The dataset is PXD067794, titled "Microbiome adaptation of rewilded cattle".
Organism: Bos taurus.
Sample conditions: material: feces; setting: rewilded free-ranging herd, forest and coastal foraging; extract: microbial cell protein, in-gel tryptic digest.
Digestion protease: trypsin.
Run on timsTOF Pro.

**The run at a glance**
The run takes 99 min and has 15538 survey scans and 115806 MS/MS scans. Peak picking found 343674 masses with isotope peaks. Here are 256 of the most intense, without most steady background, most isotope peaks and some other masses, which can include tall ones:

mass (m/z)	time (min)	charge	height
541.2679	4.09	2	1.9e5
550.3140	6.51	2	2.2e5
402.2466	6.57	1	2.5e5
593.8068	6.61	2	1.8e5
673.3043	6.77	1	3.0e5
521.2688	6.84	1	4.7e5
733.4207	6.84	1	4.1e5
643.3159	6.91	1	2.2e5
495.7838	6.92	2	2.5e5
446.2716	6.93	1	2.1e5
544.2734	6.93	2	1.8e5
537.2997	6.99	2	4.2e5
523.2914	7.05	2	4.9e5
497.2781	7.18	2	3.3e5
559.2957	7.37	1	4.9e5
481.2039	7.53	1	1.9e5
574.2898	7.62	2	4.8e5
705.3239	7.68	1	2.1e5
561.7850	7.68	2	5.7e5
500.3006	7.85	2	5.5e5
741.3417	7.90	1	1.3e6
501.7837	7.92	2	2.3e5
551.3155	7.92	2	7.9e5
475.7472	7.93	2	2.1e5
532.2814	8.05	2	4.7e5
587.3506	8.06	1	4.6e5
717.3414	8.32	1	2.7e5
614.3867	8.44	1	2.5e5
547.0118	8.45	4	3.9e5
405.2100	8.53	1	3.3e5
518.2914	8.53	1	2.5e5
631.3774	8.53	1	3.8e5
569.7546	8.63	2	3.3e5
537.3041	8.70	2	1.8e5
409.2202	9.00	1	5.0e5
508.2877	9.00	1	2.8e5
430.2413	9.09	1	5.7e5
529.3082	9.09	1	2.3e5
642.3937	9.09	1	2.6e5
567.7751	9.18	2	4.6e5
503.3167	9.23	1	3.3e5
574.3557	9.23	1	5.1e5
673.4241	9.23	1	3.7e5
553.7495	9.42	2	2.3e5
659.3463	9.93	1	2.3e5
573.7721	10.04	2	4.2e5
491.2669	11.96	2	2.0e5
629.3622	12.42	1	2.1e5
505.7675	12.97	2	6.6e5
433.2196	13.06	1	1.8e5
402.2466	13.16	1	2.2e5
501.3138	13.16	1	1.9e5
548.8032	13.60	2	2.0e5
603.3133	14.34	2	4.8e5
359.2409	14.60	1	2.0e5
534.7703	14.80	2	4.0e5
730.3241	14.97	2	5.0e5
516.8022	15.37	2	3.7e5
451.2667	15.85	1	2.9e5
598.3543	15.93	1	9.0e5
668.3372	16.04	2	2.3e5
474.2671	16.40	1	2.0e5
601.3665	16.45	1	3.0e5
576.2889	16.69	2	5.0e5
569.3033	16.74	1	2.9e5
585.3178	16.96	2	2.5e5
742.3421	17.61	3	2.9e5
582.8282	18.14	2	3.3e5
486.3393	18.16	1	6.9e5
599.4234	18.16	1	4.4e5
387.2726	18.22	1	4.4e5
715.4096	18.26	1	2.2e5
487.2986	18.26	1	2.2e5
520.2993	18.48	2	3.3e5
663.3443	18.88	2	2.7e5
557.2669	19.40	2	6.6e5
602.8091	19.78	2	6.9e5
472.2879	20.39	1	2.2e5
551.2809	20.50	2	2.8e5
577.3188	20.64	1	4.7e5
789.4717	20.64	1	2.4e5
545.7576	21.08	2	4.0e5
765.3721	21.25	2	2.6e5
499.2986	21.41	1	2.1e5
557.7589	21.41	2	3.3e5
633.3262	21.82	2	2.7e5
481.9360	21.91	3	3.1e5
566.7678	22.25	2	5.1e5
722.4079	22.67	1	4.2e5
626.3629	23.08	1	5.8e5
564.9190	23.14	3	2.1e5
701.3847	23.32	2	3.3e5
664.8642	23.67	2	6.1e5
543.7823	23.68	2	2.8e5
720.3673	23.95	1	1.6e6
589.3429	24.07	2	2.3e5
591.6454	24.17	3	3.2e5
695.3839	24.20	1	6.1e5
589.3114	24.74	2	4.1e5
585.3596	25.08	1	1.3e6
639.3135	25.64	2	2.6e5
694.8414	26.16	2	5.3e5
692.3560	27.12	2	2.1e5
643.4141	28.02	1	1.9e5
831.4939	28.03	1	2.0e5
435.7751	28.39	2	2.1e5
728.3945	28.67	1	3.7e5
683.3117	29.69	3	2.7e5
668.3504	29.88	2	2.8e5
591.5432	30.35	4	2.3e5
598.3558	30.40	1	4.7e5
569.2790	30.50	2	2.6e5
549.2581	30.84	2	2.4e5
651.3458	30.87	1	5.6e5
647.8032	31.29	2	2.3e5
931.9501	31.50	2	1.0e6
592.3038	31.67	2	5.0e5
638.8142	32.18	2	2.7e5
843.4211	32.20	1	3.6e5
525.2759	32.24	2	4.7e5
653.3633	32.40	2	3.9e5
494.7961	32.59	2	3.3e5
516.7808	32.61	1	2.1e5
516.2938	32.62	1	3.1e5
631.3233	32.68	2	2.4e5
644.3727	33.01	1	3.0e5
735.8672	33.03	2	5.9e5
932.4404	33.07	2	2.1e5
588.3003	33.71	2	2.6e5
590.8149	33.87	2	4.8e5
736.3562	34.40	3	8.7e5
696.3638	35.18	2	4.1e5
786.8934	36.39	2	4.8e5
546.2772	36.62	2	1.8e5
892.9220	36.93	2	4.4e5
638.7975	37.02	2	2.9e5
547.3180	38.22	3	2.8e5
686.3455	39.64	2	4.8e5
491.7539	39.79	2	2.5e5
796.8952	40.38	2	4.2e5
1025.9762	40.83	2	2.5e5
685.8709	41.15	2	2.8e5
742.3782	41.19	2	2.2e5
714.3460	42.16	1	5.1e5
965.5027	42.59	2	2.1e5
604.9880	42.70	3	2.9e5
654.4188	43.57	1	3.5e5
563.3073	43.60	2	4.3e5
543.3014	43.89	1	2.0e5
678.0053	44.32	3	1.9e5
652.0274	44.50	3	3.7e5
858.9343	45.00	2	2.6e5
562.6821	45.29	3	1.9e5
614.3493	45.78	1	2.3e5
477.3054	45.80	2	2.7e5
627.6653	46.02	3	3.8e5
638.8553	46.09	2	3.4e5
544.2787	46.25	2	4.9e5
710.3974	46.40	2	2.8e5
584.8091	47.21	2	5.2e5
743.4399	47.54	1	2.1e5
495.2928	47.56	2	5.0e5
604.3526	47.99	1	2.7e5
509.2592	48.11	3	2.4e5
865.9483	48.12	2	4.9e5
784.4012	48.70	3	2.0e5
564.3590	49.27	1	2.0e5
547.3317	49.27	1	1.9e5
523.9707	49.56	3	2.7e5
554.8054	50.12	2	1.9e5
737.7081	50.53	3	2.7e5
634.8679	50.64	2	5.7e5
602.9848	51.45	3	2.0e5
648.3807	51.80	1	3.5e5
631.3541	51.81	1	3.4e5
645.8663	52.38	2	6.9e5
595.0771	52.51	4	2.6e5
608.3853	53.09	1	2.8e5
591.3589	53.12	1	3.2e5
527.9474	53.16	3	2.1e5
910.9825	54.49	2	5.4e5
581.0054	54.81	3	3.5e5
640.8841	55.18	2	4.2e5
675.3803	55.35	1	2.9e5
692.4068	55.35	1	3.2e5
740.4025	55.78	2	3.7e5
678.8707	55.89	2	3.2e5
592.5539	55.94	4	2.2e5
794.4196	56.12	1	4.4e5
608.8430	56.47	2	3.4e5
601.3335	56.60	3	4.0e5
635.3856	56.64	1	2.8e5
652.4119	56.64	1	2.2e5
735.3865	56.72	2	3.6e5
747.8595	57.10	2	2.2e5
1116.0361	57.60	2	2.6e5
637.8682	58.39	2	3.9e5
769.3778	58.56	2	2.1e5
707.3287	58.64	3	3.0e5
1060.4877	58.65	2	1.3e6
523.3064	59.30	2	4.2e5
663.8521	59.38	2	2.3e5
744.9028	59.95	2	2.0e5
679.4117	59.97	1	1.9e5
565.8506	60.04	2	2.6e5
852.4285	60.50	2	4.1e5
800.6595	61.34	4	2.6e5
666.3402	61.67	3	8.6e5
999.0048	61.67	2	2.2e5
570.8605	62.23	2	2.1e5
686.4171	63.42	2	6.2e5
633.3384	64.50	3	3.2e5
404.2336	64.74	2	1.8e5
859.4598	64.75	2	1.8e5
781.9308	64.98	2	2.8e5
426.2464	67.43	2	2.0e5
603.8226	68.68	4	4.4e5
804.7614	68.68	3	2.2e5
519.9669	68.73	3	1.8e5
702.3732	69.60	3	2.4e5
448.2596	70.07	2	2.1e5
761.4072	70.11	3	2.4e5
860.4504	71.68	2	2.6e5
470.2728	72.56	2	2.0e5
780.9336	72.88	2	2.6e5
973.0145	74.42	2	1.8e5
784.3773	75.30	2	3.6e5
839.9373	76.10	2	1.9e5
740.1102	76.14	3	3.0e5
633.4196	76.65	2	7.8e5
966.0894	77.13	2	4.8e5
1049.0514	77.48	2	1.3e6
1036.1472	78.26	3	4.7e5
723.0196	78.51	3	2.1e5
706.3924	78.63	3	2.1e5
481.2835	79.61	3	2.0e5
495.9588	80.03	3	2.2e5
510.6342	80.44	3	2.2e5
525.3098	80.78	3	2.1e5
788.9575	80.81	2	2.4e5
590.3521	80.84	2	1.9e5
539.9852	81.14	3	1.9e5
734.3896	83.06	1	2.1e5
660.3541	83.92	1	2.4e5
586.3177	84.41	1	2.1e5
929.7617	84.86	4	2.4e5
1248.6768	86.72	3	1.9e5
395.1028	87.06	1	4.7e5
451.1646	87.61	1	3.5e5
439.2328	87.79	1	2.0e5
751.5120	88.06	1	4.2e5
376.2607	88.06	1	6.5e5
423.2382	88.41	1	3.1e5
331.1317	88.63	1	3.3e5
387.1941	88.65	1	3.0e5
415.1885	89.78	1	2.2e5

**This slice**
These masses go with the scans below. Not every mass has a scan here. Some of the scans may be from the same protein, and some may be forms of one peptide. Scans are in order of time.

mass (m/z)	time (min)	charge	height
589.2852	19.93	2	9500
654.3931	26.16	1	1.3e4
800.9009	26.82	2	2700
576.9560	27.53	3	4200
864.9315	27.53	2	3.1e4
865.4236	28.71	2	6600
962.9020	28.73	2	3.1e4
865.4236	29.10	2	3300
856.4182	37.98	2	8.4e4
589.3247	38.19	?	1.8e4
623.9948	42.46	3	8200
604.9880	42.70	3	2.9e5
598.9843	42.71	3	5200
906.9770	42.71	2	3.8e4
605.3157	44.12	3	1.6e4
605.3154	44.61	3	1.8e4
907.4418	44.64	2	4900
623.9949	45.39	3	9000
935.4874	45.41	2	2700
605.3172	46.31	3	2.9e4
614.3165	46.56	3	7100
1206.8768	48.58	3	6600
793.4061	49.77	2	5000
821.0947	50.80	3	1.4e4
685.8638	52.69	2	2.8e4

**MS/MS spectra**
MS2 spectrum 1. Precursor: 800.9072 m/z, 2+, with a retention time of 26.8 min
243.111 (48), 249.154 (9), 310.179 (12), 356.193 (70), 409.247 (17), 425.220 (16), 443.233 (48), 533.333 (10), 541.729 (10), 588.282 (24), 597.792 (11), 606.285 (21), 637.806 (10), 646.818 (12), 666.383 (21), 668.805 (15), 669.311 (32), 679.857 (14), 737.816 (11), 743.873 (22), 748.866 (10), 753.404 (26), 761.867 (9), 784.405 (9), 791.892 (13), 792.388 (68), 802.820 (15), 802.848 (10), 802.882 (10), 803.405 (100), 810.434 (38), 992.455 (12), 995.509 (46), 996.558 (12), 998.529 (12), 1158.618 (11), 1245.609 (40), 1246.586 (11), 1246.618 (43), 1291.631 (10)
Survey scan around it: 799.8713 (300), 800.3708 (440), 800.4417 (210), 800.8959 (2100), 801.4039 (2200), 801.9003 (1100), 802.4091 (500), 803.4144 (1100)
Fragment matches: 356.193 is b3 | 792.388 is prec-NH3(2+) | 443.233 is b4 | 243.111 is b2 | 995.509 is y10 | 1246.618 is y12 iso1 | 1245.609 is y12 | 810.434 is y8 | 753.404 is y7 | 588.282 is b5-H2O | 743.873 is y14(2+) | 606.285 is b5 | 666.383 is y6 | 409.247 is y3 | 425.220 is b4-H2O | 679.857 is y13(2+) | 791.892 is prec-H2O(2+) | 310.179 is y2 | 992.455 is b10 | 1291.631 is b13
Peptide: NQISYGQGSGTVVYK, very high, 99%

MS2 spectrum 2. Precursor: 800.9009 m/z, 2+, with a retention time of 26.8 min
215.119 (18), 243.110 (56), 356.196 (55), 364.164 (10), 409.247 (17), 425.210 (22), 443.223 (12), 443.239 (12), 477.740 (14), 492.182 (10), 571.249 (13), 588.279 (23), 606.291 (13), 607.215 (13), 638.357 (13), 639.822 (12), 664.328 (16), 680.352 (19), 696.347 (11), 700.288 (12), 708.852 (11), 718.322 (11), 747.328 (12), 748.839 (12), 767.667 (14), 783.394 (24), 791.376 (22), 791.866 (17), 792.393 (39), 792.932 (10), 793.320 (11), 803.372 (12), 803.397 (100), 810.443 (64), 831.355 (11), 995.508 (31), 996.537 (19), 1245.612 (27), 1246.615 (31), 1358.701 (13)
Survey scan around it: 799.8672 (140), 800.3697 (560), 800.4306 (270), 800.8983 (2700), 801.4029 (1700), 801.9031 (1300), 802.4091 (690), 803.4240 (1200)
The same precursor as scan 1 and at about the same time. Recurring here: scan 1's b2, b3, b4, b5, y3, y8, y10 and y12.
Fragment matches: 810.443 is y8 | 243.110 is b2 | 356.196 is b3 | 792.393 is prec-NH3(2+) | 995.508 is y10 | 1246.615 is y12 iso1 | 1245.612 is y12 | 588.279 is b5-H2O | 425.210 is b4-H2O | 791.376 is b7 | 409.247 is y3 | 606.291 is b5 | 1358.701 is y13 | 443.223 is b4 | 831.355 is b8-NH3
Peptide: NQISYGQGSGTVVYK, high, 85%

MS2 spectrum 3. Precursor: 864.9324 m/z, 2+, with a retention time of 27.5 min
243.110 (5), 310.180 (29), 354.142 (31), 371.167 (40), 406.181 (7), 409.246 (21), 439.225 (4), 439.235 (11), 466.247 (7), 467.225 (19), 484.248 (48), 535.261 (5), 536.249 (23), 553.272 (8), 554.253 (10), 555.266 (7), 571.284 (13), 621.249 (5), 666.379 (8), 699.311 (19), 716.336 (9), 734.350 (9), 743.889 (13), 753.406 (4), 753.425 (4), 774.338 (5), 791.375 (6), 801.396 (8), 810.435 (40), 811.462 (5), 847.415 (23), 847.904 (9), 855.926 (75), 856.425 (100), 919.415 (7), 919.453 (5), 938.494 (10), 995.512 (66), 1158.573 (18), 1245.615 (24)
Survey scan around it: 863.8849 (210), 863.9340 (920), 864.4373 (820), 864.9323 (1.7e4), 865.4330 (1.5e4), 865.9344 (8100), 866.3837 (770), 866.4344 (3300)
Against scan 1, this peptide measures about 128.05 Da heavier. The peaks in common include that scan's y2, y3, y6, y7, y8, y10, y12 and y14(2+). Moved by the same mass: that scan's b2 to 371.167 (b3 here), b3 to 484.248 (b4 here), b4 to 571.284 (b5 here), b5 to 734.350 (b6 here).
Fragment matches: 856.425 is prec-NH3(2+) | 855.926 is prec-H2O(2+) | 995.512 is y10 | 484.248 is b4 | 810.435 is y8 | 371.167 is b3 | 354.142 is b3-NH3 | 310.180 is y2 | 1245.615 is y12 | 409.246 is y3 | 467.225 is b4-NH3 | 1158.573 is y11 | 743.889 is y14(2+) | 571.284 is b5 | 938.494 is y9 | 554.253 is b5-NH3 | 716.336 is b6-H2O | 734.350 is b6 | 553.272 is b5-H2O | 666.379 is y6 | 466.247 is b4-H2O | 919.415 is b8 | 791.375 is b7 | 243.110 is b2 | 774.338 is b7-NH3 | 753.406 is y7
Peptide: QNQISYGQGSGTVVYK, very high, 99%

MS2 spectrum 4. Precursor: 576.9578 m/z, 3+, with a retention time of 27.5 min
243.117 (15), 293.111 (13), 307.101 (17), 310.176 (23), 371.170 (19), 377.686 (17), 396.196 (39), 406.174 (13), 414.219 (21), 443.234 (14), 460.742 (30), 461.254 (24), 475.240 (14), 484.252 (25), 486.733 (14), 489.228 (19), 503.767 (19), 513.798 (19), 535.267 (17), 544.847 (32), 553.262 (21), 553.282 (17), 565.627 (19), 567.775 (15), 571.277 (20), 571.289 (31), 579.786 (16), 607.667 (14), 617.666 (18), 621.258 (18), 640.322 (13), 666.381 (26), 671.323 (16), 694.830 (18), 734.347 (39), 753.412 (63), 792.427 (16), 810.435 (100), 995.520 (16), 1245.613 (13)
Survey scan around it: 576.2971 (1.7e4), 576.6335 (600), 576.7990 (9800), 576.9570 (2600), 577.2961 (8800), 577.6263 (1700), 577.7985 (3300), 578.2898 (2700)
Same neutral mass as scan 3, at another charge and at about the same time. Recurring here: scan 3's b5, b6, y2, y6, y7, y8, y10 and y12.
Fragment matches: 810.435 is y8 | 753.412 is y7 | 734.347 is b6 | 571.289 is b5 | 460.742 is y9-H2O(2+) | 666.381 is y6 | 484.252 is b4 | 310.176 is y2 | 571.277 is prec-NH3(3+) | 371.170 is b3 | 553.282 is b5-H2O | 995.520 is y10 | 579.786 is y11(2+) | 792.427 is y8-H2O | 406.174 is internal YGQG | 1245.613 is y12
Peptide: QNQISYGQGSGTVVYK, very high, 99%

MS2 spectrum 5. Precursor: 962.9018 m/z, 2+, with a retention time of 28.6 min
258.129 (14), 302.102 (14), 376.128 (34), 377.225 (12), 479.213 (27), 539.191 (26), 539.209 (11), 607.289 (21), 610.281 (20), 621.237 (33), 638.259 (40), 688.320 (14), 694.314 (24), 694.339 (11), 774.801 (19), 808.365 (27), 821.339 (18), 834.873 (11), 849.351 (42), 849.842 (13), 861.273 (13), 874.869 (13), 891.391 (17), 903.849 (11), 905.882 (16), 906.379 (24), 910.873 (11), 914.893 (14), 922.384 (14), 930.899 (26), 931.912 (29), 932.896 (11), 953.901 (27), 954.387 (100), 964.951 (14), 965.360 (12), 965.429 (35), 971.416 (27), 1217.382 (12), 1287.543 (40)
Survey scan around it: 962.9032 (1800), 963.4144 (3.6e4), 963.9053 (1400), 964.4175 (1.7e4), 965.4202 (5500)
Fragment matches: no assignments
Peptide: unknown

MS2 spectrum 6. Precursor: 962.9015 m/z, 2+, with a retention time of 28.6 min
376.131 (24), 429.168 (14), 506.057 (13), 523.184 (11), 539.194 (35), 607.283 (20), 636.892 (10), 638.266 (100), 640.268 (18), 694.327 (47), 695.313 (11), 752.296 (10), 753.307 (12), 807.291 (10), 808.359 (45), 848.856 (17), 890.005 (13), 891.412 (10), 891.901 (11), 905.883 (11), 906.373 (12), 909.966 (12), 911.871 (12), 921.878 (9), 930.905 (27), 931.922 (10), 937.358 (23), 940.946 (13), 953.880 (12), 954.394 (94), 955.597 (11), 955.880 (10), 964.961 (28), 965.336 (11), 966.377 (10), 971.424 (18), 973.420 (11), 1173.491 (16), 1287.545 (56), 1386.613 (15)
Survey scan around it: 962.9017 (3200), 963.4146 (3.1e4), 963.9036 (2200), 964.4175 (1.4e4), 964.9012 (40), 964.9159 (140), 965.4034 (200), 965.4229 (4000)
Fragment matches: 638.266 is b5 | 954.394 is prec-NH3(2+) | 1287.545 is y10 | 539.194 is b4 | 930.905 is prec-CH4SO(2+) | 376.131 is b3 | 848.856 is y13(2+) | 1173.491 is y9 | 1386.613 is y11 | 953.880 is prec-H2O(2+) | 906.373 is b7-CH4SO | 905.883 is y14(2+) | 752.296 is b6
Peptide: NNM[Oxidation]YVNW[Dioxidation]YNSQNMAK, low, 40%

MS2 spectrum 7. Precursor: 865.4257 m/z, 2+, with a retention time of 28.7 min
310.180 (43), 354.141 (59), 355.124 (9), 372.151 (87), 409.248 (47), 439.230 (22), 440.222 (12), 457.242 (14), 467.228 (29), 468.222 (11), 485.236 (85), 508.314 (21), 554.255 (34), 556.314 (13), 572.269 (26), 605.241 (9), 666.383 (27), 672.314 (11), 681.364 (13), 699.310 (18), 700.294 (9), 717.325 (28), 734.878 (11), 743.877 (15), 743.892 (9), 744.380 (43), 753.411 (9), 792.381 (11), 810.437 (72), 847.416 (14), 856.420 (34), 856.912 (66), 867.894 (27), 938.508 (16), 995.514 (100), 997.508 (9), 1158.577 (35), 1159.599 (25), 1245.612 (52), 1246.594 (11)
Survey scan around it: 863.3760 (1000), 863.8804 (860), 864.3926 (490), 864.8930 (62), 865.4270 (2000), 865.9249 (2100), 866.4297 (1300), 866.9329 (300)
Relative to scan 4, this peptide measures about 0.99 Da heavier. Recurring here: scan 4's y2, y6, y7, y8, y10 and y12. Moved by the same mass: scan 4's b3 to 372.151, b4 to 485.236, b5 to 572.269.
Fragment matches: 995.514 is y10 | 372.151 is b3 | 485.236 is b4 | 810.437 is y8 | 856.912 is prec-NH3(2+) | 354.141 is b3-H2O | 1245.612 is y12 | 409.248 is y3 | 310.180 is y2 | 1158.577 is y11 | 554.255 is b5-H2O | 856.420 is prec-H2O(2+) | 467.228 is b4-H2O | 717.325 is b6-H2O | 666.383 is y6 | 572.269 is b5 | 508.314 is y4 | 938.508 is y9 | 743.877 is y14(2+) | 457.242 is a4 | 792.381 is y15-NH3(2+) | 734.878 is y14-H2O(2+) | 355.124 is b3-NH3 | 753.411 is y7
Peptide: Q[Deamidated]NQISYGQGSGTVVYK, high, 90% / QN[Deamidated]QISYGQGSGTVVYK, very low, 5%

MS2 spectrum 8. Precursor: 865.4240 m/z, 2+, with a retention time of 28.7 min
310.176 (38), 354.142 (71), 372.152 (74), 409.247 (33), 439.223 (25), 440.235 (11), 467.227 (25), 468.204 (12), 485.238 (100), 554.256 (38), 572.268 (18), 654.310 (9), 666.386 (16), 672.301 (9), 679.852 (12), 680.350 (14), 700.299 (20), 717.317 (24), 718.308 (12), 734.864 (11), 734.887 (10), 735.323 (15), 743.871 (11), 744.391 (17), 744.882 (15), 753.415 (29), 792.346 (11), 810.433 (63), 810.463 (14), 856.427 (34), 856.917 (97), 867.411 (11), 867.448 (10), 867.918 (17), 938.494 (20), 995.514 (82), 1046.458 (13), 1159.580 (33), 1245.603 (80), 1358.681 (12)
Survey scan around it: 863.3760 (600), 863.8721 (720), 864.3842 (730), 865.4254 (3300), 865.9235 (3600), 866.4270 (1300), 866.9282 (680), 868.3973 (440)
The same precursor as scan 7 and at about the same time. The peaks in common include scan 7's y3, y6, y7, y8, y9, y10, y12 and y14(2+).
Fragment matches: 485.238 is b4 | 856.917 is prec-NH3(2+) | 995.514 is y10 | 1245.603 is y12 | 372.152 is b3 | 354.142 is b3-H2O | 810.433 is y8 | 554.256 is b5-H2O | 310.176 is y2 | 856.427 is prec-H2O(2+) | 409.247 is y3 | 753.415 is y7 | 467.227 is b4-H2O | 717.317 is b6-H2O | 938.494 is y9 | 572.268 is b5 | 666.386 is y6 | 735.323 is b6 | 680.350 is y13(2+) iso1 | 1046.458 is b10-H2O | 1358.681 is y13 | 679.852 is y13(2+) | 468.204 is b4-NH3 | 718.308 is b6-NH3 | 743.871 is y14(2+) | 792.346 is b7 | 734.887 is y14-H2O(2+)
Peptide: Q[Deamidated]NQISYGQGSGTVVYK, moderate, 65% / QN[Deamidated]QISYGQGSGTVVYK, very low, 30% / QNQ[Deamidated]ISYGQGSGTVVYK, very low, 5%

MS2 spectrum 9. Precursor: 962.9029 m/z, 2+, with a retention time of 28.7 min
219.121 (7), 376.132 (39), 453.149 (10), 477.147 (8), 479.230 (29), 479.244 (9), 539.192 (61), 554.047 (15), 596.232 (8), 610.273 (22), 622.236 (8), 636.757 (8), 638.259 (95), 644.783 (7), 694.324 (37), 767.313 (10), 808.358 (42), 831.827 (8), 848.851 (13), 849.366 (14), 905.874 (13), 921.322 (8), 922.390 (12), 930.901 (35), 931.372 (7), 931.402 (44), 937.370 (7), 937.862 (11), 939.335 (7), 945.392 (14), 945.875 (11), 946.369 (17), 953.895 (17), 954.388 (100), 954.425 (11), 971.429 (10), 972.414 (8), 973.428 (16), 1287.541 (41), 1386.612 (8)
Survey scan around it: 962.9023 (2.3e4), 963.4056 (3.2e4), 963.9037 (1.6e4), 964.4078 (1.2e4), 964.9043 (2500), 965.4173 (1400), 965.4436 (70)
Fragment matches: no assignments
Peptide: unidentified

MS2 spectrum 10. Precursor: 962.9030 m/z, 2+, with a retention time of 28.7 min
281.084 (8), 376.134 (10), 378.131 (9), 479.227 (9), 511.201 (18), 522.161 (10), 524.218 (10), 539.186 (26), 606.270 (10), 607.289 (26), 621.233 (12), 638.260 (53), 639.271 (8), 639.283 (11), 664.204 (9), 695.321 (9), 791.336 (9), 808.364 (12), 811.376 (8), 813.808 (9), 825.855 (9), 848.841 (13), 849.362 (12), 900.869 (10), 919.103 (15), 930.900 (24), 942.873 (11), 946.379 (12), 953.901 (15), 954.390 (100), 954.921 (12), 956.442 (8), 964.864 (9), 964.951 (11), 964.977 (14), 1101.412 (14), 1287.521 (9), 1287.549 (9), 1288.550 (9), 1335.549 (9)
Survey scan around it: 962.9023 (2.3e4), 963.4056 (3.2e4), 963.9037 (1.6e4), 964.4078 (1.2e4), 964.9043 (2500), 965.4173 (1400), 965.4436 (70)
Fragment matches: 954.390 is b7 | 607.289 is y5 | 930.900 is prec-CH4SO(2+) | 953.901 is prec-H2O(2+) | 808.364 is y7 | 791.336 is y7-NH3 | 479.227 is y4
Peptide: NNM[Dioxidation]YVNWYNSQNM[Oxidation]AK, very low, 20% / NNMYVNW[Dioxidation]YNSQNM[Oxidation]AK, very low, 20%

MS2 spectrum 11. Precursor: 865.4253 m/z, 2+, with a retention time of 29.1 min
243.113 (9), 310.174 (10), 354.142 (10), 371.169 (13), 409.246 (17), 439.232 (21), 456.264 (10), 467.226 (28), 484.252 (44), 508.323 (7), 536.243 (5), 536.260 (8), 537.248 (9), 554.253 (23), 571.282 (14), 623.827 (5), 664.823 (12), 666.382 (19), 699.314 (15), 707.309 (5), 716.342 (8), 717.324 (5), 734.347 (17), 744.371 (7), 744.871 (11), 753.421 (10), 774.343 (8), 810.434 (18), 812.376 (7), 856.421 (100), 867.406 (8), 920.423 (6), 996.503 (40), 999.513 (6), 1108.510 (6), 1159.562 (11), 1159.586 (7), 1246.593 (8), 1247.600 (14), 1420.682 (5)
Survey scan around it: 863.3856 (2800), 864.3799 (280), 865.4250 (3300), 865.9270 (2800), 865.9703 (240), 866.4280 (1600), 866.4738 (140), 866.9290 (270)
The same precursor as scan 7 and at about the same time. A modification may sit on another residue here, which would move the fragments between the two sites. The peaks in common include that scan's y2, y3, y6, y7 and y8.
Fragment matches: 856.421 is prec-H2O(2+) | 484.252 is b4 | 996.503 is y10 | 467.226 is b4-NH3 | 554.253 is b5-NH3 | 666.382 is y6 | 810.434 is y8 | 409.246 is y3 | 734.347 is b6 | 571.282 is b5 | 371.169 is b3 | 744.871 is y14(2+) iso1 | 1159.562 is y11 | 753.421 is y7 | 354.142 is b3-NH3 | 310.174 is y2 | 243.113 is b2 | 716.342 is b6-H2O | 1246.593 is y12 | 774.343 is b7-NH3 | 744.371 is y14(2+) | 920.423 is b8 | 1420.682 is b14 | 717.324 is b6-NH3
Peptide: QNQISYGQ[Deamidated]GSGTVVYK, very high, 98%

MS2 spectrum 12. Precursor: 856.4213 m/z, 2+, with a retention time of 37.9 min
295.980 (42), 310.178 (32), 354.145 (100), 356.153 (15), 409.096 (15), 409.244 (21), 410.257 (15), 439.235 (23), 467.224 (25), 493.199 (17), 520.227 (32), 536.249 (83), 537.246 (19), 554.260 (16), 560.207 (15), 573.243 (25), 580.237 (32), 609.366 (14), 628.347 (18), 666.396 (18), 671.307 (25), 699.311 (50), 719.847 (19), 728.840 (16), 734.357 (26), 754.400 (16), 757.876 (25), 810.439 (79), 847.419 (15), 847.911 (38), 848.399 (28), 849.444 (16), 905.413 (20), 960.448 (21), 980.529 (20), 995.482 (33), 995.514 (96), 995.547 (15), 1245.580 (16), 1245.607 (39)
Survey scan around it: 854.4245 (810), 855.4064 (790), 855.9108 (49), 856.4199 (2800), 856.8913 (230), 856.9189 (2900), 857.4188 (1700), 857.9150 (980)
Relative to scan 3, the neutral mass is about 17.02 Da lighter. The peaks in common include scan 3's y2, y3, y8, y10 and y12. Moved by the same mass: scan 3's b3 to 354.145, b4 to 467.224, b5 to 554.260.
Fragment matches: 354.145 is b3 | 995.514 is y10 | 536.249 is b5-H2O | 810.439 is y8 | 699.311 is b6-H2O | 1245.607 is y12 | 847.911 is prec-NH3(2+) | 310.178 is y2 | 467.224 is b4 | 439.235 is a4 | 409.244 is y3 | 554.260 is b5 | 847.419 is prec-H2O(2+) | 609.366 is y5
Peptide: [Gln->pyro-Glu]-QNQISYGQGSGTVVYK, very high, 99%

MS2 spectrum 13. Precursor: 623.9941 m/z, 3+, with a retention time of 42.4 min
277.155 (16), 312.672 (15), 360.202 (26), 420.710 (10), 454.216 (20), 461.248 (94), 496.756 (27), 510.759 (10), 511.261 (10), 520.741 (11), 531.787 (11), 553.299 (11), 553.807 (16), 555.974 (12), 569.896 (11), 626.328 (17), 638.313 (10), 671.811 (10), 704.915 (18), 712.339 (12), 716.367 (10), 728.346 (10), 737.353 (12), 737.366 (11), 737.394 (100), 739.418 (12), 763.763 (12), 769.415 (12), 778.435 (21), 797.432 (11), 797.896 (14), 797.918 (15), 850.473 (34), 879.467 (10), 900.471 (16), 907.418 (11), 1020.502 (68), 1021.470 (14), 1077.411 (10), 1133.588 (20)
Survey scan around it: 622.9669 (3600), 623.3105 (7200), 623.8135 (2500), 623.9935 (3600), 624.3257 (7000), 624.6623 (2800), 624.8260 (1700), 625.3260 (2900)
Fragment matches: 737.394 is y6 | 461.248 is y4 | 1020.502 is b8 | 850.473 is y7 | 360.202 is y3 | 1133.588 is b9 | 454.216 is b7(2+) | 277.155 is b2 | 907.418 is b7 | 511.261 is b8(2+) iso1 | 510.759 is b8(2+)
Peptide: LYNTK[Carbamidomethyl]DDLLLYTNAR, very low, 20% / LYNTKDD[Carbamidomethyl]LLLYTNAR, very low, 10% / LYNTKD[Carbamidomethyl]DLLLYTNAR, very low, 5%

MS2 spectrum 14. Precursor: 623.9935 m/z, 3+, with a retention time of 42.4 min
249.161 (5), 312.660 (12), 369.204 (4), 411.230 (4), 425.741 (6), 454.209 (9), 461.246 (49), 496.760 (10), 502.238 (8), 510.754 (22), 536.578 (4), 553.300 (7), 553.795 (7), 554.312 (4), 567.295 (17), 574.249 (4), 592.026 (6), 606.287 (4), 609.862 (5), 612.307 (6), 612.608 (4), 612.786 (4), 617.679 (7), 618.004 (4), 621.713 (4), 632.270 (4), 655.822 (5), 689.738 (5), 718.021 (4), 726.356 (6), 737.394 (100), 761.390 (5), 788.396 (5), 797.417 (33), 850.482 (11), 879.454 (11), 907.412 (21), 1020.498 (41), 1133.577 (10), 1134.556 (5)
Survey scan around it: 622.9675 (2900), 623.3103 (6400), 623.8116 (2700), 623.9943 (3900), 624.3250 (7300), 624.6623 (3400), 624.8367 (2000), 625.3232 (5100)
Fragment matches: 737.394 is y6 | 461.246 is y4 | 1020.498 is b8 | 797.417 is y13(2+) | 510.754 is b8(2+) | 907.412 is b7 | 567.295 is b9(2+) | 312.660 is y5(2+) | 850.482 is y7 | 1133.577 is b9 | 454.209 is b7(2+) | 502.238 is b8-NH3(2+) | 425.741 is y7(2+) | 249.161 is a2 | 788.396 is y13-H2O(2+) | 369.204 is y6(2+)
Peptide: LYNTK[Carbamidomethyl]DDLLLYTNAR, very low, 20% / LYNTKDD[Carbamidomethyl]LLLYTNAR, very low, 10% / LYNTKD[Carbamidomethyl]DLLLYTNAR, very low, 10%

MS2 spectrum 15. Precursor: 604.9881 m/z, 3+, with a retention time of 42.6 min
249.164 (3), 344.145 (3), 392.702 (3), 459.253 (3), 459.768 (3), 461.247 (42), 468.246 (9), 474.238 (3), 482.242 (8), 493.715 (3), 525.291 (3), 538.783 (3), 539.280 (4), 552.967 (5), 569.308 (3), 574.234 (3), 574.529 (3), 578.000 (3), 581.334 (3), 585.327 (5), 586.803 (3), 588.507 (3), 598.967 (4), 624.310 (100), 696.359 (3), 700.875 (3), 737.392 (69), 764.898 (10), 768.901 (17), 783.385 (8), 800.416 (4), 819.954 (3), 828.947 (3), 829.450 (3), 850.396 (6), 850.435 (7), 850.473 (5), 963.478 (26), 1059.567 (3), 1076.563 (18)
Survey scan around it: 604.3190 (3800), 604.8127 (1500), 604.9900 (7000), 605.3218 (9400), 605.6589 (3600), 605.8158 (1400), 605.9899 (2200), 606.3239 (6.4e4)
Fragment matches: 624.310 is y5 | 737.392 is y6 | 461.247 is y4 | 963.478 is b8 | 1076.563 is b9 | 768.901 is y13(2+) | 482.242 is b8(2+) | 850.435 is y14(2+) | 850.396 is b7 | 850.473 is y7 | 539.280 is b9(2+) iso1 | 538.783 is b9(2+) | 344.145 is internal DDL | 474.238 is b4-H2O
Peptide: LYNTKDDLLLYTNAR, very high, 99%

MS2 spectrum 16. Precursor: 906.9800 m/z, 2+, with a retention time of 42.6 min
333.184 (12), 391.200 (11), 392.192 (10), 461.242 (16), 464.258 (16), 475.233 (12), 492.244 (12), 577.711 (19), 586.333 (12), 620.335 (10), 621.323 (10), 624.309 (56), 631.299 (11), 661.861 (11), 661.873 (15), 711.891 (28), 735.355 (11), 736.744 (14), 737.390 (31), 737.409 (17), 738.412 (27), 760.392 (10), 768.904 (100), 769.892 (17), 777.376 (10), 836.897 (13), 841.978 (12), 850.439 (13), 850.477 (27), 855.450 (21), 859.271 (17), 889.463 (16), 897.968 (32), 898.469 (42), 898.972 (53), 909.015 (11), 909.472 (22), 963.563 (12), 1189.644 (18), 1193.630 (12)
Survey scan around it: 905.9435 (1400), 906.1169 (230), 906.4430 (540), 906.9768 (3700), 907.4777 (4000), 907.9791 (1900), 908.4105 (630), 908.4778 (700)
Same neutral mass as scan 15, at another charge and at about the same time. Shared peaks include scan 15's y4, y5, y6, y7, y13(2+) and y14(2+).
Fragment matches: 768.904 is y13(2+) | 624.309 is y5 | 898.972 is prec-NH3(2+) iso1 | 898.469 is prec-NH3(2+) | 897.968 is prec-H2O(2+) | 737.390 is y6 | 711.891 is y12(2+) | 850.477 is y7 | 1189.644 is b10 | 461.242 is y4 | 850.439 is y14(2+) | 963.563 is y8 | 586.333 is b10-H2O(2+) | 1193.630 is y10 | 492.244 is b4 | 391.200 is b3 | 735.355 is b6 | 760.392 is y13-NH3(2+) | 620.335 is b5
Peptide: LYNTKDDLLLYTNAR, very high, 99%

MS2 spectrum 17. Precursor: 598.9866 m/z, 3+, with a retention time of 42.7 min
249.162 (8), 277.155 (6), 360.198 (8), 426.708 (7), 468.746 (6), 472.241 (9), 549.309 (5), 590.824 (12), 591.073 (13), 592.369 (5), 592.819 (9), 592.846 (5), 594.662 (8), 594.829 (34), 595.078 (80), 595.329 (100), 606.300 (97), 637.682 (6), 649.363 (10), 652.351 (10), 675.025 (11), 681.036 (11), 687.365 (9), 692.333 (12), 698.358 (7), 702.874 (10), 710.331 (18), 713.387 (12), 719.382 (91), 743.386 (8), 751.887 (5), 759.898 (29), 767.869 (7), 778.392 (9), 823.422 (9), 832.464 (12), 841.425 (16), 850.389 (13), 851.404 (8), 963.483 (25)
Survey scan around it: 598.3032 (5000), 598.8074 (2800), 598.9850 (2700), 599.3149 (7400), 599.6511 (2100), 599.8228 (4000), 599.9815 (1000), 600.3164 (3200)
Compared with scan 15, the neutral mass is about 18.00 Da lighter. The peaks in common include scan 15's b7 and b8. Shifted by that mass, divided by the ion's charge: that scan's y5 to 606.300, y6 to 719.382, y7 to 832.464, y13(2+) to 759.898, y14(2+) to 841.425.
Fragment matches: 595.329 is b10(2+) | 606.300 is y5 | 719.382 is y6 | 759.898 is y13(2+) | 963.483 is b8 | 841.425 is y14(2+) | 850.389 is b7 | 832.464 is y7 | 652.351 is y11(2+) | 702.874 is y12(2+) | 472.241 is internal KDDL | 360.198 is y3 | 249.162 is a2 | 277.155 is b2
Peptide: LYNTKDDLLLYT[Dehydrated]NAR, high, 85%

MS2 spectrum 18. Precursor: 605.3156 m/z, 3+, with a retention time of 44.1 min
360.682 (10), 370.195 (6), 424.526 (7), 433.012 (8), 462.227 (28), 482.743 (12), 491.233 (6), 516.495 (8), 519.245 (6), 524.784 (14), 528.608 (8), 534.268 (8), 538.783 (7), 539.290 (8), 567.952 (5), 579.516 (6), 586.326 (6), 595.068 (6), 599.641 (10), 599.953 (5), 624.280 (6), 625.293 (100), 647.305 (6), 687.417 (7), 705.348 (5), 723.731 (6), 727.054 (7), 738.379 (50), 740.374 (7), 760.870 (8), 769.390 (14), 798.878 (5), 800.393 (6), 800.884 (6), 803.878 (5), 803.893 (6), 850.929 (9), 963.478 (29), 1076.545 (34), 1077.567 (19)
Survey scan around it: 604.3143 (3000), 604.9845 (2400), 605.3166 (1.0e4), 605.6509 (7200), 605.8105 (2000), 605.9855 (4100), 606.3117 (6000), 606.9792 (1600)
Against scan 16, this peptide measures about 0.98 Da heavier. Moved by the same mass, divided by the ion's charge: scan 16's y4 to 462.227, y5 to 625.293, y6 to 738.379, y13(2+) to 769.390, y14(2+) to 850.929.
Fragment matches: 625.293 is y5 | 738.379 is y6 | 1076.545 is b9 | 963.478 is b8 | 462.227 is y4 | 769.390 is y13(2+) | 360.682 is y6-H2O(2+) | 599.641 is prec-NH3(3+) | 850.929 is y14(2+) | 760.870 is y13-NH3(2+) | 539.290 is b9(2+) iso1 | 538.783 is b9(2+) | 586.326 is b10-H2O(2+)
Peptide: LYNTKDDLLLYTN[Deamidated]AR, moderate, 80%

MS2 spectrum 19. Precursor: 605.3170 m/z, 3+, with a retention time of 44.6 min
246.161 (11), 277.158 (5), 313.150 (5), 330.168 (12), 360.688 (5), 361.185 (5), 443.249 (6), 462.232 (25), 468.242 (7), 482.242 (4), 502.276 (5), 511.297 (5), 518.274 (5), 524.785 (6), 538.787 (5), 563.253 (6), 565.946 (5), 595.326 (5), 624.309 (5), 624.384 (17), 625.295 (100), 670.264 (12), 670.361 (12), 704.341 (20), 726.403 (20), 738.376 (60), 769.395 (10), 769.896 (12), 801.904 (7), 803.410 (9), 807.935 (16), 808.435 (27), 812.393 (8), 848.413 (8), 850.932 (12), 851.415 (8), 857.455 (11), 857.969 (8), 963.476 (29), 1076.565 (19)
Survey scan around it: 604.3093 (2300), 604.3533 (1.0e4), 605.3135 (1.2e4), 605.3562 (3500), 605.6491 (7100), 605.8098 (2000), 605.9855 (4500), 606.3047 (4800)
Relative to scan 16, the neutral mass is about 0.98 Da heavier. Moved by the same mass, divided by the ion's charge: that scan's y4 to 462.232, y5 to 625.295, y6 to 738.376, y13(2+) to 769.395, y14(2+) to 850.932.
Fragment matches: 625.295 is y5 | 738.376 is y6 | 963.476 is b8 | 462.232 is y4 | 1076.565 is b9 | 850.932 is y14(2+) | 769.896 is y13(2+) iso1 | 246.161 is y2 | 769.395 is y13(2+) | 361.185 is y3 | 595.326 is b10(2+) | 360.688 is y6-H2O(2+) | 313.150 is y5(2+) | 277.158 is b2 | 538.787 is b9(2+) | 482.242 is b8(2+)
Peptide: LYNTKDDLLLYTN[Deamidated]AR, very high, 98%

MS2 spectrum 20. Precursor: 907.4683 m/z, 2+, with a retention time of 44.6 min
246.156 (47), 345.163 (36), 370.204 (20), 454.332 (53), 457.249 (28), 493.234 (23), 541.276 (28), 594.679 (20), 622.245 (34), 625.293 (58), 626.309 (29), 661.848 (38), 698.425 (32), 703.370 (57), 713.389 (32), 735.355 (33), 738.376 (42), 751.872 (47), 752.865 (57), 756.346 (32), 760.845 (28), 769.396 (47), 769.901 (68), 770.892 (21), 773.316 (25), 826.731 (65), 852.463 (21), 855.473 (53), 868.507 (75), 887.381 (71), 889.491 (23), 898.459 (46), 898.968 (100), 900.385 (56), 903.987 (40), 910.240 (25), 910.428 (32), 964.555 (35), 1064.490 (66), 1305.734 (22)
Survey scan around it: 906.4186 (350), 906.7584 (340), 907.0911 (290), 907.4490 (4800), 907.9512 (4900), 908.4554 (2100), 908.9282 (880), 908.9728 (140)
The same neutral mass as scan 19, at another charge and at about the same time. Recurring here: that scan's y2, y5, y6 and y13(2+).
Fragment matches: 769.901 is y13(2+) iso1 | 625.293 is y5 | 703.370 is y12-H2O(2+) | 246.156 is y2 | 769.396 is y13(2+) | 898.459 is prec-H2O(2+) | 738.376 is y6 | 661.848 is y11(2+) | 964.555 is y8
Peptide: LYNTKDDLLLYTN[Deamidated]AR, very high, 98%

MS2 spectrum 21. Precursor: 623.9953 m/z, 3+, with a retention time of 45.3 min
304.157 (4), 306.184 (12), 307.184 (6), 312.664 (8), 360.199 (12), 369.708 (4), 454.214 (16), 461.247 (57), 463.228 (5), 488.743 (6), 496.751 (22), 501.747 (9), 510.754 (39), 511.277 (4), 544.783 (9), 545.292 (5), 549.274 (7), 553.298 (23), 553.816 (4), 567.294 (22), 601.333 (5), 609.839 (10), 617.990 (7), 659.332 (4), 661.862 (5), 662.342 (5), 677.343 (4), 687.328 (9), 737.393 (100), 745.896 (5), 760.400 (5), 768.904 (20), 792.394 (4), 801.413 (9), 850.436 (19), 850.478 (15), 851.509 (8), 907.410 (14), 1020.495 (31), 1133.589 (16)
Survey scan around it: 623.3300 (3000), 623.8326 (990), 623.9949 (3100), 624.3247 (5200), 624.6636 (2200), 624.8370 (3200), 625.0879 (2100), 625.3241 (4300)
Relative to scan 16, the neutral mass is about 57.02 Da heavier. The peaks in common include that scan's y4, y6, y7, y13(2+) and y14(2+). Moved by the same mass: scan 16's b4 to 549.274.
Fragment matches: 737.393 is y6 | 461.247 is y4 | 510.754 is b8(2+) | 1020.495 is b8 | 567.294 is b9(2+) | 768.904 is y13(2+) | 850.436 is y14(2+) | 454.214 is b7(2+) | 1133.589 is b9 | 850.478 is y7 | 907.410 is b7 | 360.199 is y3 | 306.184 is a2 | 501.747 is b8-H2O(2+) | 312.664 is y5(2+) | 549.274 is b4 | 617.990 is prec-H2O(3+) | 760.400 is y13-NH3(2+) | 792.394 is b6
Peptide: [Carbamidomethyl]-LYNTKDDLLLYTNAR, moderate, 80%

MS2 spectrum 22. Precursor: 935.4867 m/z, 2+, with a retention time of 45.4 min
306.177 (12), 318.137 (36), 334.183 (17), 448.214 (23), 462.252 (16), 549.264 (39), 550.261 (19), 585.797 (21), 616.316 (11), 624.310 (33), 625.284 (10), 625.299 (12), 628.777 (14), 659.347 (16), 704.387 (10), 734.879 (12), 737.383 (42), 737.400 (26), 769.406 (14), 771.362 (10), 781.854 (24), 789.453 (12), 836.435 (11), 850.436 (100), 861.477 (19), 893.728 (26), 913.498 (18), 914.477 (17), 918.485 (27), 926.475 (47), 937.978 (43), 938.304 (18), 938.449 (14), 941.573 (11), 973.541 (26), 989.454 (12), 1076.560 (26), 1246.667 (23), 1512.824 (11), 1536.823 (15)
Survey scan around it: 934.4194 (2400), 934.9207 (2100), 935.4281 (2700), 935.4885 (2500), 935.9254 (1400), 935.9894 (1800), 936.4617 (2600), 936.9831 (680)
Fragment matches: 850.436 is y14(2+) | 926.475 is prec-H2O(2+) | 549.264 is b4 | 624.310 is y5 | 737.400 is y6 | 448.214 is b3 | 1246.667 is b10 | 334.183 is b2 | 659.347 is b5-H2O | 1536.823 is y13 | 306.177 is a2
Peptide: [Carbamidomethyl]-LYNTKDDLLLYTNAR, very low, 30%

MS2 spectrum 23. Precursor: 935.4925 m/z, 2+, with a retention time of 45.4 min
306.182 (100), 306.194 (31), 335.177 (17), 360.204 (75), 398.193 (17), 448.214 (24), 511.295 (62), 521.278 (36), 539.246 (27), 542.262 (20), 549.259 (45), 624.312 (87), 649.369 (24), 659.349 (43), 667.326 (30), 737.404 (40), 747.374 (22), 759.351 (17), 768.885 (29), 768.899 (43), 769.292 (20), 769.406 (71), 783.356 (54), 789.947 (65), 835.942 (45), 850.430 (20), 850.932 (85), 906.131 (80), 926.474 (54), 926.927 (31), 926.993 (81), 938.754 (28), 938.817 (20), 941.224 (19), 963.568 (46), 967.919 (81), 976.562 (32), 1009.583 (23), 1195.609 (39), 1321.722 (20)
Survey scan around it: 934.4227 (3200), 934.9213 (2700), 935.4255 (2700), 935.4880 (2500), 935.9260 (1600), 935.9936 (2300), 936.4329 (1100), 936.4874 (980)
Against scan 16, the neutral mass is about 57.02 Da heavier. Recurring here: that scan's y5, y6, y8, y13(2+) and y14(2+). Shifted by that mass: scan 16's b3 to 448.214, b4 to 549.259.
Fragment matches: 306.182 is a2 | 624.312 is y5 | 926.993 is prec-NH3(2+) | 360.204 is y3 | 769.406 is y13(2+) iso1 | 926.474 is prec-H2O(2+) | 963.568 is y8 | 549.259 is b4 | 659.349 is b5-H2O | 768.899 is y13(2+) | 737.404 is y6 | 521.278 is a4 | 448.214 is b3 | 747.374 is b12-NH3(2+) | 850.430 is y14(2+) | 1321.722 is y11
Peptide: [Carbamidomethyl]-LYNTKDDLLLYTNAR, high, 90%

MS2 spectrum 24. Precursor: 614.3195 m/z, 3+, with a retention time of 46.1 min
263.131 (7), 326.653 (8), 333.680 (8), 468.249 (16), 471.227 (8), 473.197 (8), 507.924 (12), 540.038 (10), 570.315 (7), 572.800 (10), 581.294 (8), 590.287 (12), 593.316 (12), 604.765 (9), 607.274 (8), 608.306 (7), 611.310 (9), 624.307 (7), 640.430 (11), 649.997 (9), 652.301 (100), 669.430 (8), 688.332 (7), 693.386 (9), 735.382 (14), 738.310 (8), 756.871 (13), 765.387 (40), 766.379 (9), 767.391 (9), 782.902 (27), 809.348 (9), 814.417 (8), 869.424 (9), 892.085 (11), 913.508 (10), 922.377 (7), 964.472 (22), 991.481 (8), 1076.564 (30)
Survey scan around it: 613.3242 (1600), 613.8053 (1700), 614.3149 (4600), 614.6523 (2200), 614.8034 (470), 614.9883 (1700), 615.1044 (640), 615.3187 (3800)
Fragment matches: 652.301 is y5 | 765.387 is y6 | 1076.564 is b9 | 782.902 is y13(2+) | 611.310 is y10(2+) | 326.653 is y5(2+) | 471.227 is y4-H2O
Peptide: LYNTKDDLLLYT[Formyl]NAR, very low, 35%

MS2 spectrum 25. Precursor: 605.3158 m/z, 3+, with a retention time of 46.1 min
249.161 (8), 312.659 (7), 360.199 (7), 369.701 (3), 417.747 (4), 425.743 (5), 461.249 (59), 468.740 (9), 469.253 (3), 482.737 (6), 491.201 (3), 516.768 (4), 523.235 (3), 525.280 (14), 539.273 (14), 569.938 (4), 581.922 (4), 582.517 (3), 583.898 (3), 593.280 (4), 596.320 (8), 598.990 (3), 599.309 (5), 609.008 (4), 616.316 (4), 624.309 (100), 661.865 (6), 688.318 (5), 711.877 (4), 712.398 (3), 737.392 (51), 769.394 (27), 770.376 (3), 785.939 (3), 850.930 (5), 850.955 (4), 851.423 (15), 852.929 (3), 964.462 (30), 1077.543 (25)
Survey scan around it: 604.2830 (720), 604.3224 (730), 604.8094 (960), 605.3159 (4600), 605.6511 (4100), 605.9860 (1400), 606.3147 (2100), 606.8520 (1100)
Compared with scan 16, the neutral mass is about 0.98 Da heavier. Shared peaks include scan 16's y4, y5, y6 and y12(2+). Shifted by that mass, divided by the ion's charge: that scan's y13(2+) to 769.394, y14(2+) to 850.930.
Fragment matches: 624.309 is y5 | 461.249 is y4 | 737.392 is y6 | 964.462 is b8 | 769.394 is y13(2+) | 1077.543 is b9 | 539.273 is b9(2+) | 249.161 is a2 | 312.659 is y5(2+) | 360.199 is y3 | 482.737 is b8(2+) | 850.930 is y14(2+) | 425.743 is y7(2+) | 599.309 is prec-H2O(3+) | 711.877 is y12(2+)
Peptide: LYN[Deamidated]TKDDLLLYTNAR, very high, 98%

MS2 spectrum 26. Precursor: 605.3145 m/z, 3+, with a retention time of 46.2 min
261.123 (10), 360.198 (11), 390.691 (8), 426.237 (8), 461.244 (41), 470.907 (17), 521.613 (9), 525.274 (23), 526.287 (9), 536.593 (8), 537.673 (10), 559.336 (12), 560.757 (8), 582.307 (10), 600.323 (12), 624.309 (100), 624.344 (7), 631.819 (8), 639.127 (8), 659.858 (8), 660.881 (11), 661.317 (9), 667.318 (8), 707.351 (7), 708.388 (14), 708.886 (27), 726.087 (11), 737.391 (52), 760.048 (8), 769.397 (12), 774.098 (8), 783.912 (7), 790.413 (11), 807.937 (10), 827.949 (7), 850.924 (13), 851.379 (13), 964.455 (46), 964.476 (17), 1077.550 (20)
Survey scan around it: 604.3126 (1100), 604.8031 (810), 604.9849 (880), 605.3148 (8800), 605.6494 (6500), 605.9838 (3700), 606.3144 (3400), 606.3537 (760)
The same precursor as scan 25 and at about the same time. Shared peaks include scan 25's b8, b9, y3, y4, y5, y6, y13(2+) and y14(2+).
Fragment matches: 624.309 is y5 | 737.391 is y6 | 964.455 is b8 | 461.244 is y4 | 1077.550 is b9 | 851.379 is b7 | 850.924 is y14(2+) | 769.397 is y13(2+) | 360.198 is y3
Peptide: LYN[Deamidated]TKDDLLLYTNAR, high, 95%

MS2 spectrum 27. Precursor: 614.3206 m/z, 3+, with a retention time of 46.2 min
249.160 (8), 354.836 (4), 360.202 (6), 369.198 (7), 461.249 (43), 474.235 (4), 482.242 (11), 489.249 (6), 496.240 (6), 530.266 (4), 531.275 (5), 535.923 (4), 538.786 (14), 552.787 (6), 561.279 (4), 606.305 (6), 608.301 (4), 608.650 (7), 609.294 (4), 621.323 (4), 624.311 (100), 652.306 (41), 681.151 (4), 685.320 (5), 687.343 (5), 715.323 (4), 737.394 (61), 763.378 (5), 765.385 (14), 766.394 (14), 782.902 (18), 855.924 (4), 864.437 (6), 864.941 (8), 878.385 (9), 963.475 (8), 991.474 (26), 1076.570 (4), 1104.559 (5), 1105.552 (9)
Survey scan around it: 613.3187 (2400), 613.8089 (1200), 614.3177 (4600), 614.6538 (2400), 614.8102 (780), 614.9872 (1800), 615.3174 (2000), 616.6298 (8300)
Against scan 16, this peptide measures about 27.99 Da heavier. Shared peaks include that scan's y4, y5 and y6. Shifted by that mass, divided by the ion's charge: that scan's y13(2+) to 782.902, y14(2+) to 864.437.
Fragment matches: 624.311 is y5 | 737.394 is y6 | 461.249 is y4 | 991.474 is b8 | 782.902 is y13(2+) | 878.385 is b7 | 864.941 is y14(2+) iso1 | 249.160 is a2 | 963.475 is a8 | 369.198 is y6(2+) | 608.650 is prec-NH3(3+) | 496.240 is b8(2+) | 864.437 is y14(2+) | 360.202 is y3 | 606.305 is y5-H2O | 552.787 is b9(2+) | 1104.559 is b9 | 1076.570 is a9 | 855.924 is y14-NH3(2+)
Peptide: LYNT[Formyl]KDDLLLYTNAR, moderate, 70%

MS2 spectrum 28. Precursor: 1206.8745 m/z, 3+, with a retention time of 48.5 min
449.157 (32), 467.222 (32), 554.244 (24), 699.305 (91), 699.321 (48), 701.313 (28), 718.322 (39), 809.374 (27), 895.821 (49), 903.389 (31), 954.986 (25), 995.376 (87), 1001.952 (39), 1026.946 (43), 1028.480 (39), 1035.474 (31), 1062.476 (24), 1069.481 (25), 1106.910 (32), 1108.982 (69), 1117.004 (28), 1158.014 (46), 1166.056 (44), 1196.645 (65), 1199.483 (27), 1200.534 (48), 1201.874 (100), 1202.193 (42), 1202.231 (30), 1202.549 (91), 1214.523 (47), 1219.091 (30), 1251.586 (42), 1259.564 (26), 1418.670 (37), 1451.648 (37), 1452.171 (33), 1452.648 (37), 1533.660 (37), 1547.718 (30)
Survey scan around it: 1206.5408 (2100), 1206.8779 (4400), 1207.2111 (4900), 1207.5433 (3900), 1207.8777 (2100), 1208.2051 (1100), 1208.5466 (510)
Fragment matches: no assignments
Peptide: unknown

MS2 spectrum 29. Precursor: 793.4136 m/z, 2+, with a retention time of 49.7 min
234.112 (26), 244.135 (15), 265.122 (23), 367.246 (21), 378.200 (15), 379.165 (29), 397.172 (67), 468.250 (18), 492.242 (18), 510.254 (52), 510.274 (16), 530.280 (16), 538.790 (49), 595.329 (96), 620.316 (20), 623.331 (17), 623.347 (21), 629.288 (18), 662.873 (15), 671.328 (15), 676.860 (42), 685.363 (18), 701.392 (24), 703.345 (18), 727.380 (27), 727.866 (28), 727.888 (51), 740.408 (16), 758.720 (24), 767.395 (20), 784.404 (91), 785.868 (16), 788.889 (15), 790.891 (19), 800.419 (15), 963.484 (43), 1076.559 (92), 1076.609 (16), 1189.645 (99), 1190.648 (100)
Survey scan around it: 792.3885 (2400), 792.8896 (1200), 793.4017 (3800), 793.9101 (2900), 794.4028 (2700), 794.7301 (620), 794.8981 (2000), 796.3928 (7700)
Compared with scan 15, this peptide measures about 227.13 Da lighter. Shared peaks include scan 15's b8, b9 and b9(2+). Moved by the same mass: that scan's y4 to 234.112 (y2 here), y5 to 397.172 (y3 here), y6 to 510.254 (y4 here), y7 to 623.347 (y5 here).
Fragment matches: 1190.648 is b10 iso1 | 1189.645 is b10 | 595.329 is b10(2+) | 1076.559 is b9 | 784.404 is prec-H2O(2+) | 397.172 is y3 | 510.254 is y4 | 538.790 is b9(2+) | 963.484 is b8 | 676.860 is b11(2+) | 379.165 is y3-H2O | 727.866 is y12-H2O(2+) | 727.380 is b12(2+) | 234.112 is y2 | 623.347 is y5 | 492.242 is b4 | 530.280 is b9-NH3(2+) | 378.200 is internal LYT
Peptide: LYNTKDDLLLYTN, very high, 99%

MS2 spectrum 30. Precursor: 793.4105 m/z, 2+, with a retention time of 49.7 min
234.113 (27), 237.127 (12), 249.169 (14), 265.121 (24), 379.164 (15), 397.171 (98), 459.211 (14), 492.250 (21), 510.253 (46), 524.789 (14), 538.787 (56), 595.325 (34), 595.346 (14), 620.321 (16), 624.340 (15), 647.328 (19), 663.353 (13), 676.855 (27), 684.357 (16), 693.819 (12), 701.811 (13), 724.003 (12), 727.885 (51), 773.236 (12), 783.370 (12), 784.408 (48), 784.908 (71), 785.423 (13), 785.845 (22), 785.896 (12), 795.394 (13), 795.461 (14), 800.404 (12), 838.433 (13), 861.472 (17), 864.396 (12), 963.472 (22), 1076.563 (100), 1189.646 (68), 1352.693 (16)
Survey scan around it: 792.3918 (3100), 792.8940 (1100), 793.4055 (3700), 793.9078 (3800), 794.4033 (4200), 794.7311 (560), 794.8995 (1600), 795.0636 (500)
Same precursor as scan 29 and at about the same time. Shared peaks include scan 29's b9, b9(2+), b10, b10(2+), b11(2+), y2, y3 and y4.
Fragment matches: 1076.563 is b9 | 397.171 is y3 | 784.908 is prec-NH3(2+) | 1189.646 is b10 | 538.787 is b9(2+) | 784.408 is prec-H2O(2+) | 510.253 is y4 | 595.325 is b10(2+) | 676.855 is b11(2+) | 234.113 is y2 | 963.472 is b8 | 492.250 is b4 | 1352.693 is b11 | 379.164 is y3-H2O
Peptide: LYNTKDDLLLYTN, moderate, 75%

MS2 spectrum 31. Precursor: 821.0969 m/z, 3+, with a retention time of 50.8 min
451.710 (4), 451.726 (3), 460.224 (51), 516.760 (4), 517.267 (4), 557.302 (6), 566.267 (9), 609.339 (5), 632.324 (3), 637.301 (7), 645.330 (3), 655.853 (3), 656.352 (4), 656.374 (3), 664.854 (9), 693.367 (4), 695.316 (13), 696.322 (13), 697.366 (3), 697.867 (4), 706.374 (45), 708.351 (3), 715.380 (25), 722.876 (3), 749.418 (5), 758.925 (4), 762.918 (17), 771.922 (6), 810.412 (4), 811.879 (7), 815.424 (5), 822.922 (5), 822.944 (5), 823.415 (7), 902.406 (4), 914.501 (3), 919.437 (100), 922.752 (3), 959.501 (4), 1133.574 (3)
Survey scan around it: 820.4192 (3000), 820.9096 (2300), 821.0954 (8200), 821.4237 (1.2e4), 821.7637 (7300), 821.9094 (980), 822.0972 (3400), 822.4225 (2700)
Fragment matches: 919.437 is y8 | 460.224 is y8(2+) | 706.374 is b13-H2O(2+) | 715.380 is b13(2+) | 762.918 is b14-H2O(2+) | 664.854 is b12(2+) | 566.267 is y4 | 637.301 is y5 | 557.302 is b10(2+) | 771.922 is b14(2+) | 815.424 is prec-NH3(3+) | 959.501 is y17(2+) | 516.760 is y9(2+) | 656.352 is b12-NH3(2+) | 451.710 is y8-NH3(2+) | 902.406 is y8-NH3 | 708.351 is y6 | 722.876 is y13-NH3(2+) | 1133.574 is y10 | 655.853 is b12-H2O(2+)
Peptide: IN[Deamidated]LTTNKVDLSQTLPNAAYNNR, moderate, 70% / INLTTN[Deamidated]KVDLSQTLPNAAYNNR, very low, 10% / INLTTNKVDLSQ[Deamidated]TLPNAAYNNR, very low, 5%

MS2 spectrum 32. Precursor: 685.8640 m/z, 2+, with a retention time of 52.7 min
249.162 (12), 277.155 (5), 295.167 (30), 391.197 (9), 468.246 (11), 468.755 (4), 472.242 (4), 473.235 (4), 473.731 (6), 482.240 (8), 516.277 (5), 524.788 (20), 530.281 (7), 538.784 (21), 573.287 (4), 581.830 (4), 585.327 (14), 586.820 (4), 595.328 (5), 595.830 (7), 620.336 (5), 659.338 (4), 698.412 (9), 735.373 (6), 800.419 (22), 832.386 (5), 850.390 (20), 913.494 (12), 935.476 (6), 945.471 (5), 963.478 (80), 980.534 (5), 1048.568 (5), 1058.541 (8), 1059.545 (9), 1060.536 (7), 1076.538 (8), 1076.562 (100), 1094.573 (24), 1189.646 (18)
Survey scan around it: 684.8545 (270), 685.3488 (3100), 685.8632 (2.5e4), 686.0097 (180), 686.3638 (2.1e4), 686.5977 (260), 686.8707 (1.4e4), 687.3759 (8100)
Compared with scan 29, this peptide measures about 215.10 Da lighter. The peaks in common include that scan's b8, b9, b9(2+), b10 and b10(2+).
Fragment matches: 1076.562 is b9 | 963.478 is b8 | 295.167 is y2 | 1094.573 is y9 | 538.784 is b9(2+) | 850.390 is b7 | 1189.646 is b10 | 249.162 is a2 | 1059.545 is b9-NH3 | 391.197 is b3 | 1058.541 is b9-H2O | 482.240 is b8(2+) | 595.830 is b10(2+) iso1 | 473.731 is b8-NH3(2+) | 735.373 is b6 | 595.328 is b10(2+) | 945.471 is b8-H2O | 832.386 is b7-H2O | 620.336 is b5 | 277.155 is b2 | 1048.568 is a9 | 980.534 is y8 | 586.820 is b10-NH3(2+) | 473.235 is b8-H2O(2+) | 472.242 is internal KDDL
Peptide: LYNTKDDLLLY, very high, 99%

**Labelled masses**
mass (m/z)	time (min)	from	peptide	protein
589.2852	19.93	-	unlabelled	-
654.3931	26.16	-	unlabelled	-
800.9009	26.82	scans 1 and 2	NQISYGQGSGTVVYK	OLFM4
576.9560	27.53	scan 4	QNQISYGQGSGTVVYK	OLFM4
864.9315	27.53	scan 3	QNQISYGQGSGTVVYK	OLFM4
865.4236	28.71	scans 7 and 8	Q[Deamidated]NQISYGQGSGTVVYK (site uncertain)	OLFM4
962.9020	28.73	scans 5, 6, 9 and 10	NNM[Oxidation]YVNW[Dioxidation]YNSQNMAK (only a guess)	OLFM4, if the peptide is right
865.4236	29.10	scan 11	QNQISYGQ[Deamidated]GSGTVVYK	OLFM4
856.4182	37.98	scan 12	[Gln->pyro-Glu]-QNQISYGQGSGTVVYK	OLFM4
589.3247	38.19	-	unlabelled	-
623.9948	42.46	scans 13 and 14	LYNTK[Carbamidomethyl]DDLLLYTNAR (only a guess)	OLFM4, if the peptide is right
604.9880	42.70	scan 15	LYNTKDDLLLYTNAR	OLFM4
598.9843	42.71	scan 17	LYNTKDDLLLYT[Dehydrated]NAR	OLFM4
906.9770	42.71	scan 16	LYNTKDDLLLYTNAR	OLFM4
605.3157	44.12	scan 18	LYNTKDDLLLYTN[Deamidated]AR (uncertain)	OLFM4, if the peptide is right
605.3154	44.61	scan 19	LYNTKDDLLLYTN[Deamidated]AR	OLFM4
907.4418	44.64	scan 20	LYNTKDDLLLYTN[Deamidated]AR	OLFM4
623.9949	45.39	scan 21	[Carbamidomethyl]-LYNTKDDLLLYTNAR (uncertain)	OLFM4, if the peptide is right
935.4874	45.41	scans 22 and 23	[Carbamidomethyl]-LYNTKDDLLLYTNAR	OLFM4
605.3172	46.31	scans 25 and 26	LYN[Deamidated]TKDDLLLYTNAR	OLFM4
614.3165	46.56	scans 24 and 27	LYNT[Formyl]KDDLLLYTNAR (uncertain)	OLFM4, if the peptide is right
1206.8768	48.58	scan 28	unlabelled	-
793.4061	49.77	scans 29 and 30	LYNTKDDLLLYTN	OLFM4
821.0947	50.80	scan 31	IN[Deamidated]LTTNKVDLSQTLPNAAYNNR (site uncertain)	OLFM4
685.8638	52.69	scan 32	LYNTKDDLLLY	OLFM4

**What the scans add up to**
- Scans 1, 2, 3, 4, 7, 8, 11, 12, 15, 16, 17, 19, 20, 23, 25, 26, 29, 31 and 32: 6 peptides of Olfactomedin 4 (OLFM4, F1MVJ8). These scans cover residues 335-365 and 381-402 of its 540 residues. Scans 6, 10, 13, 14, 18, 21, 22, 24, 27 and 30 may belong here too.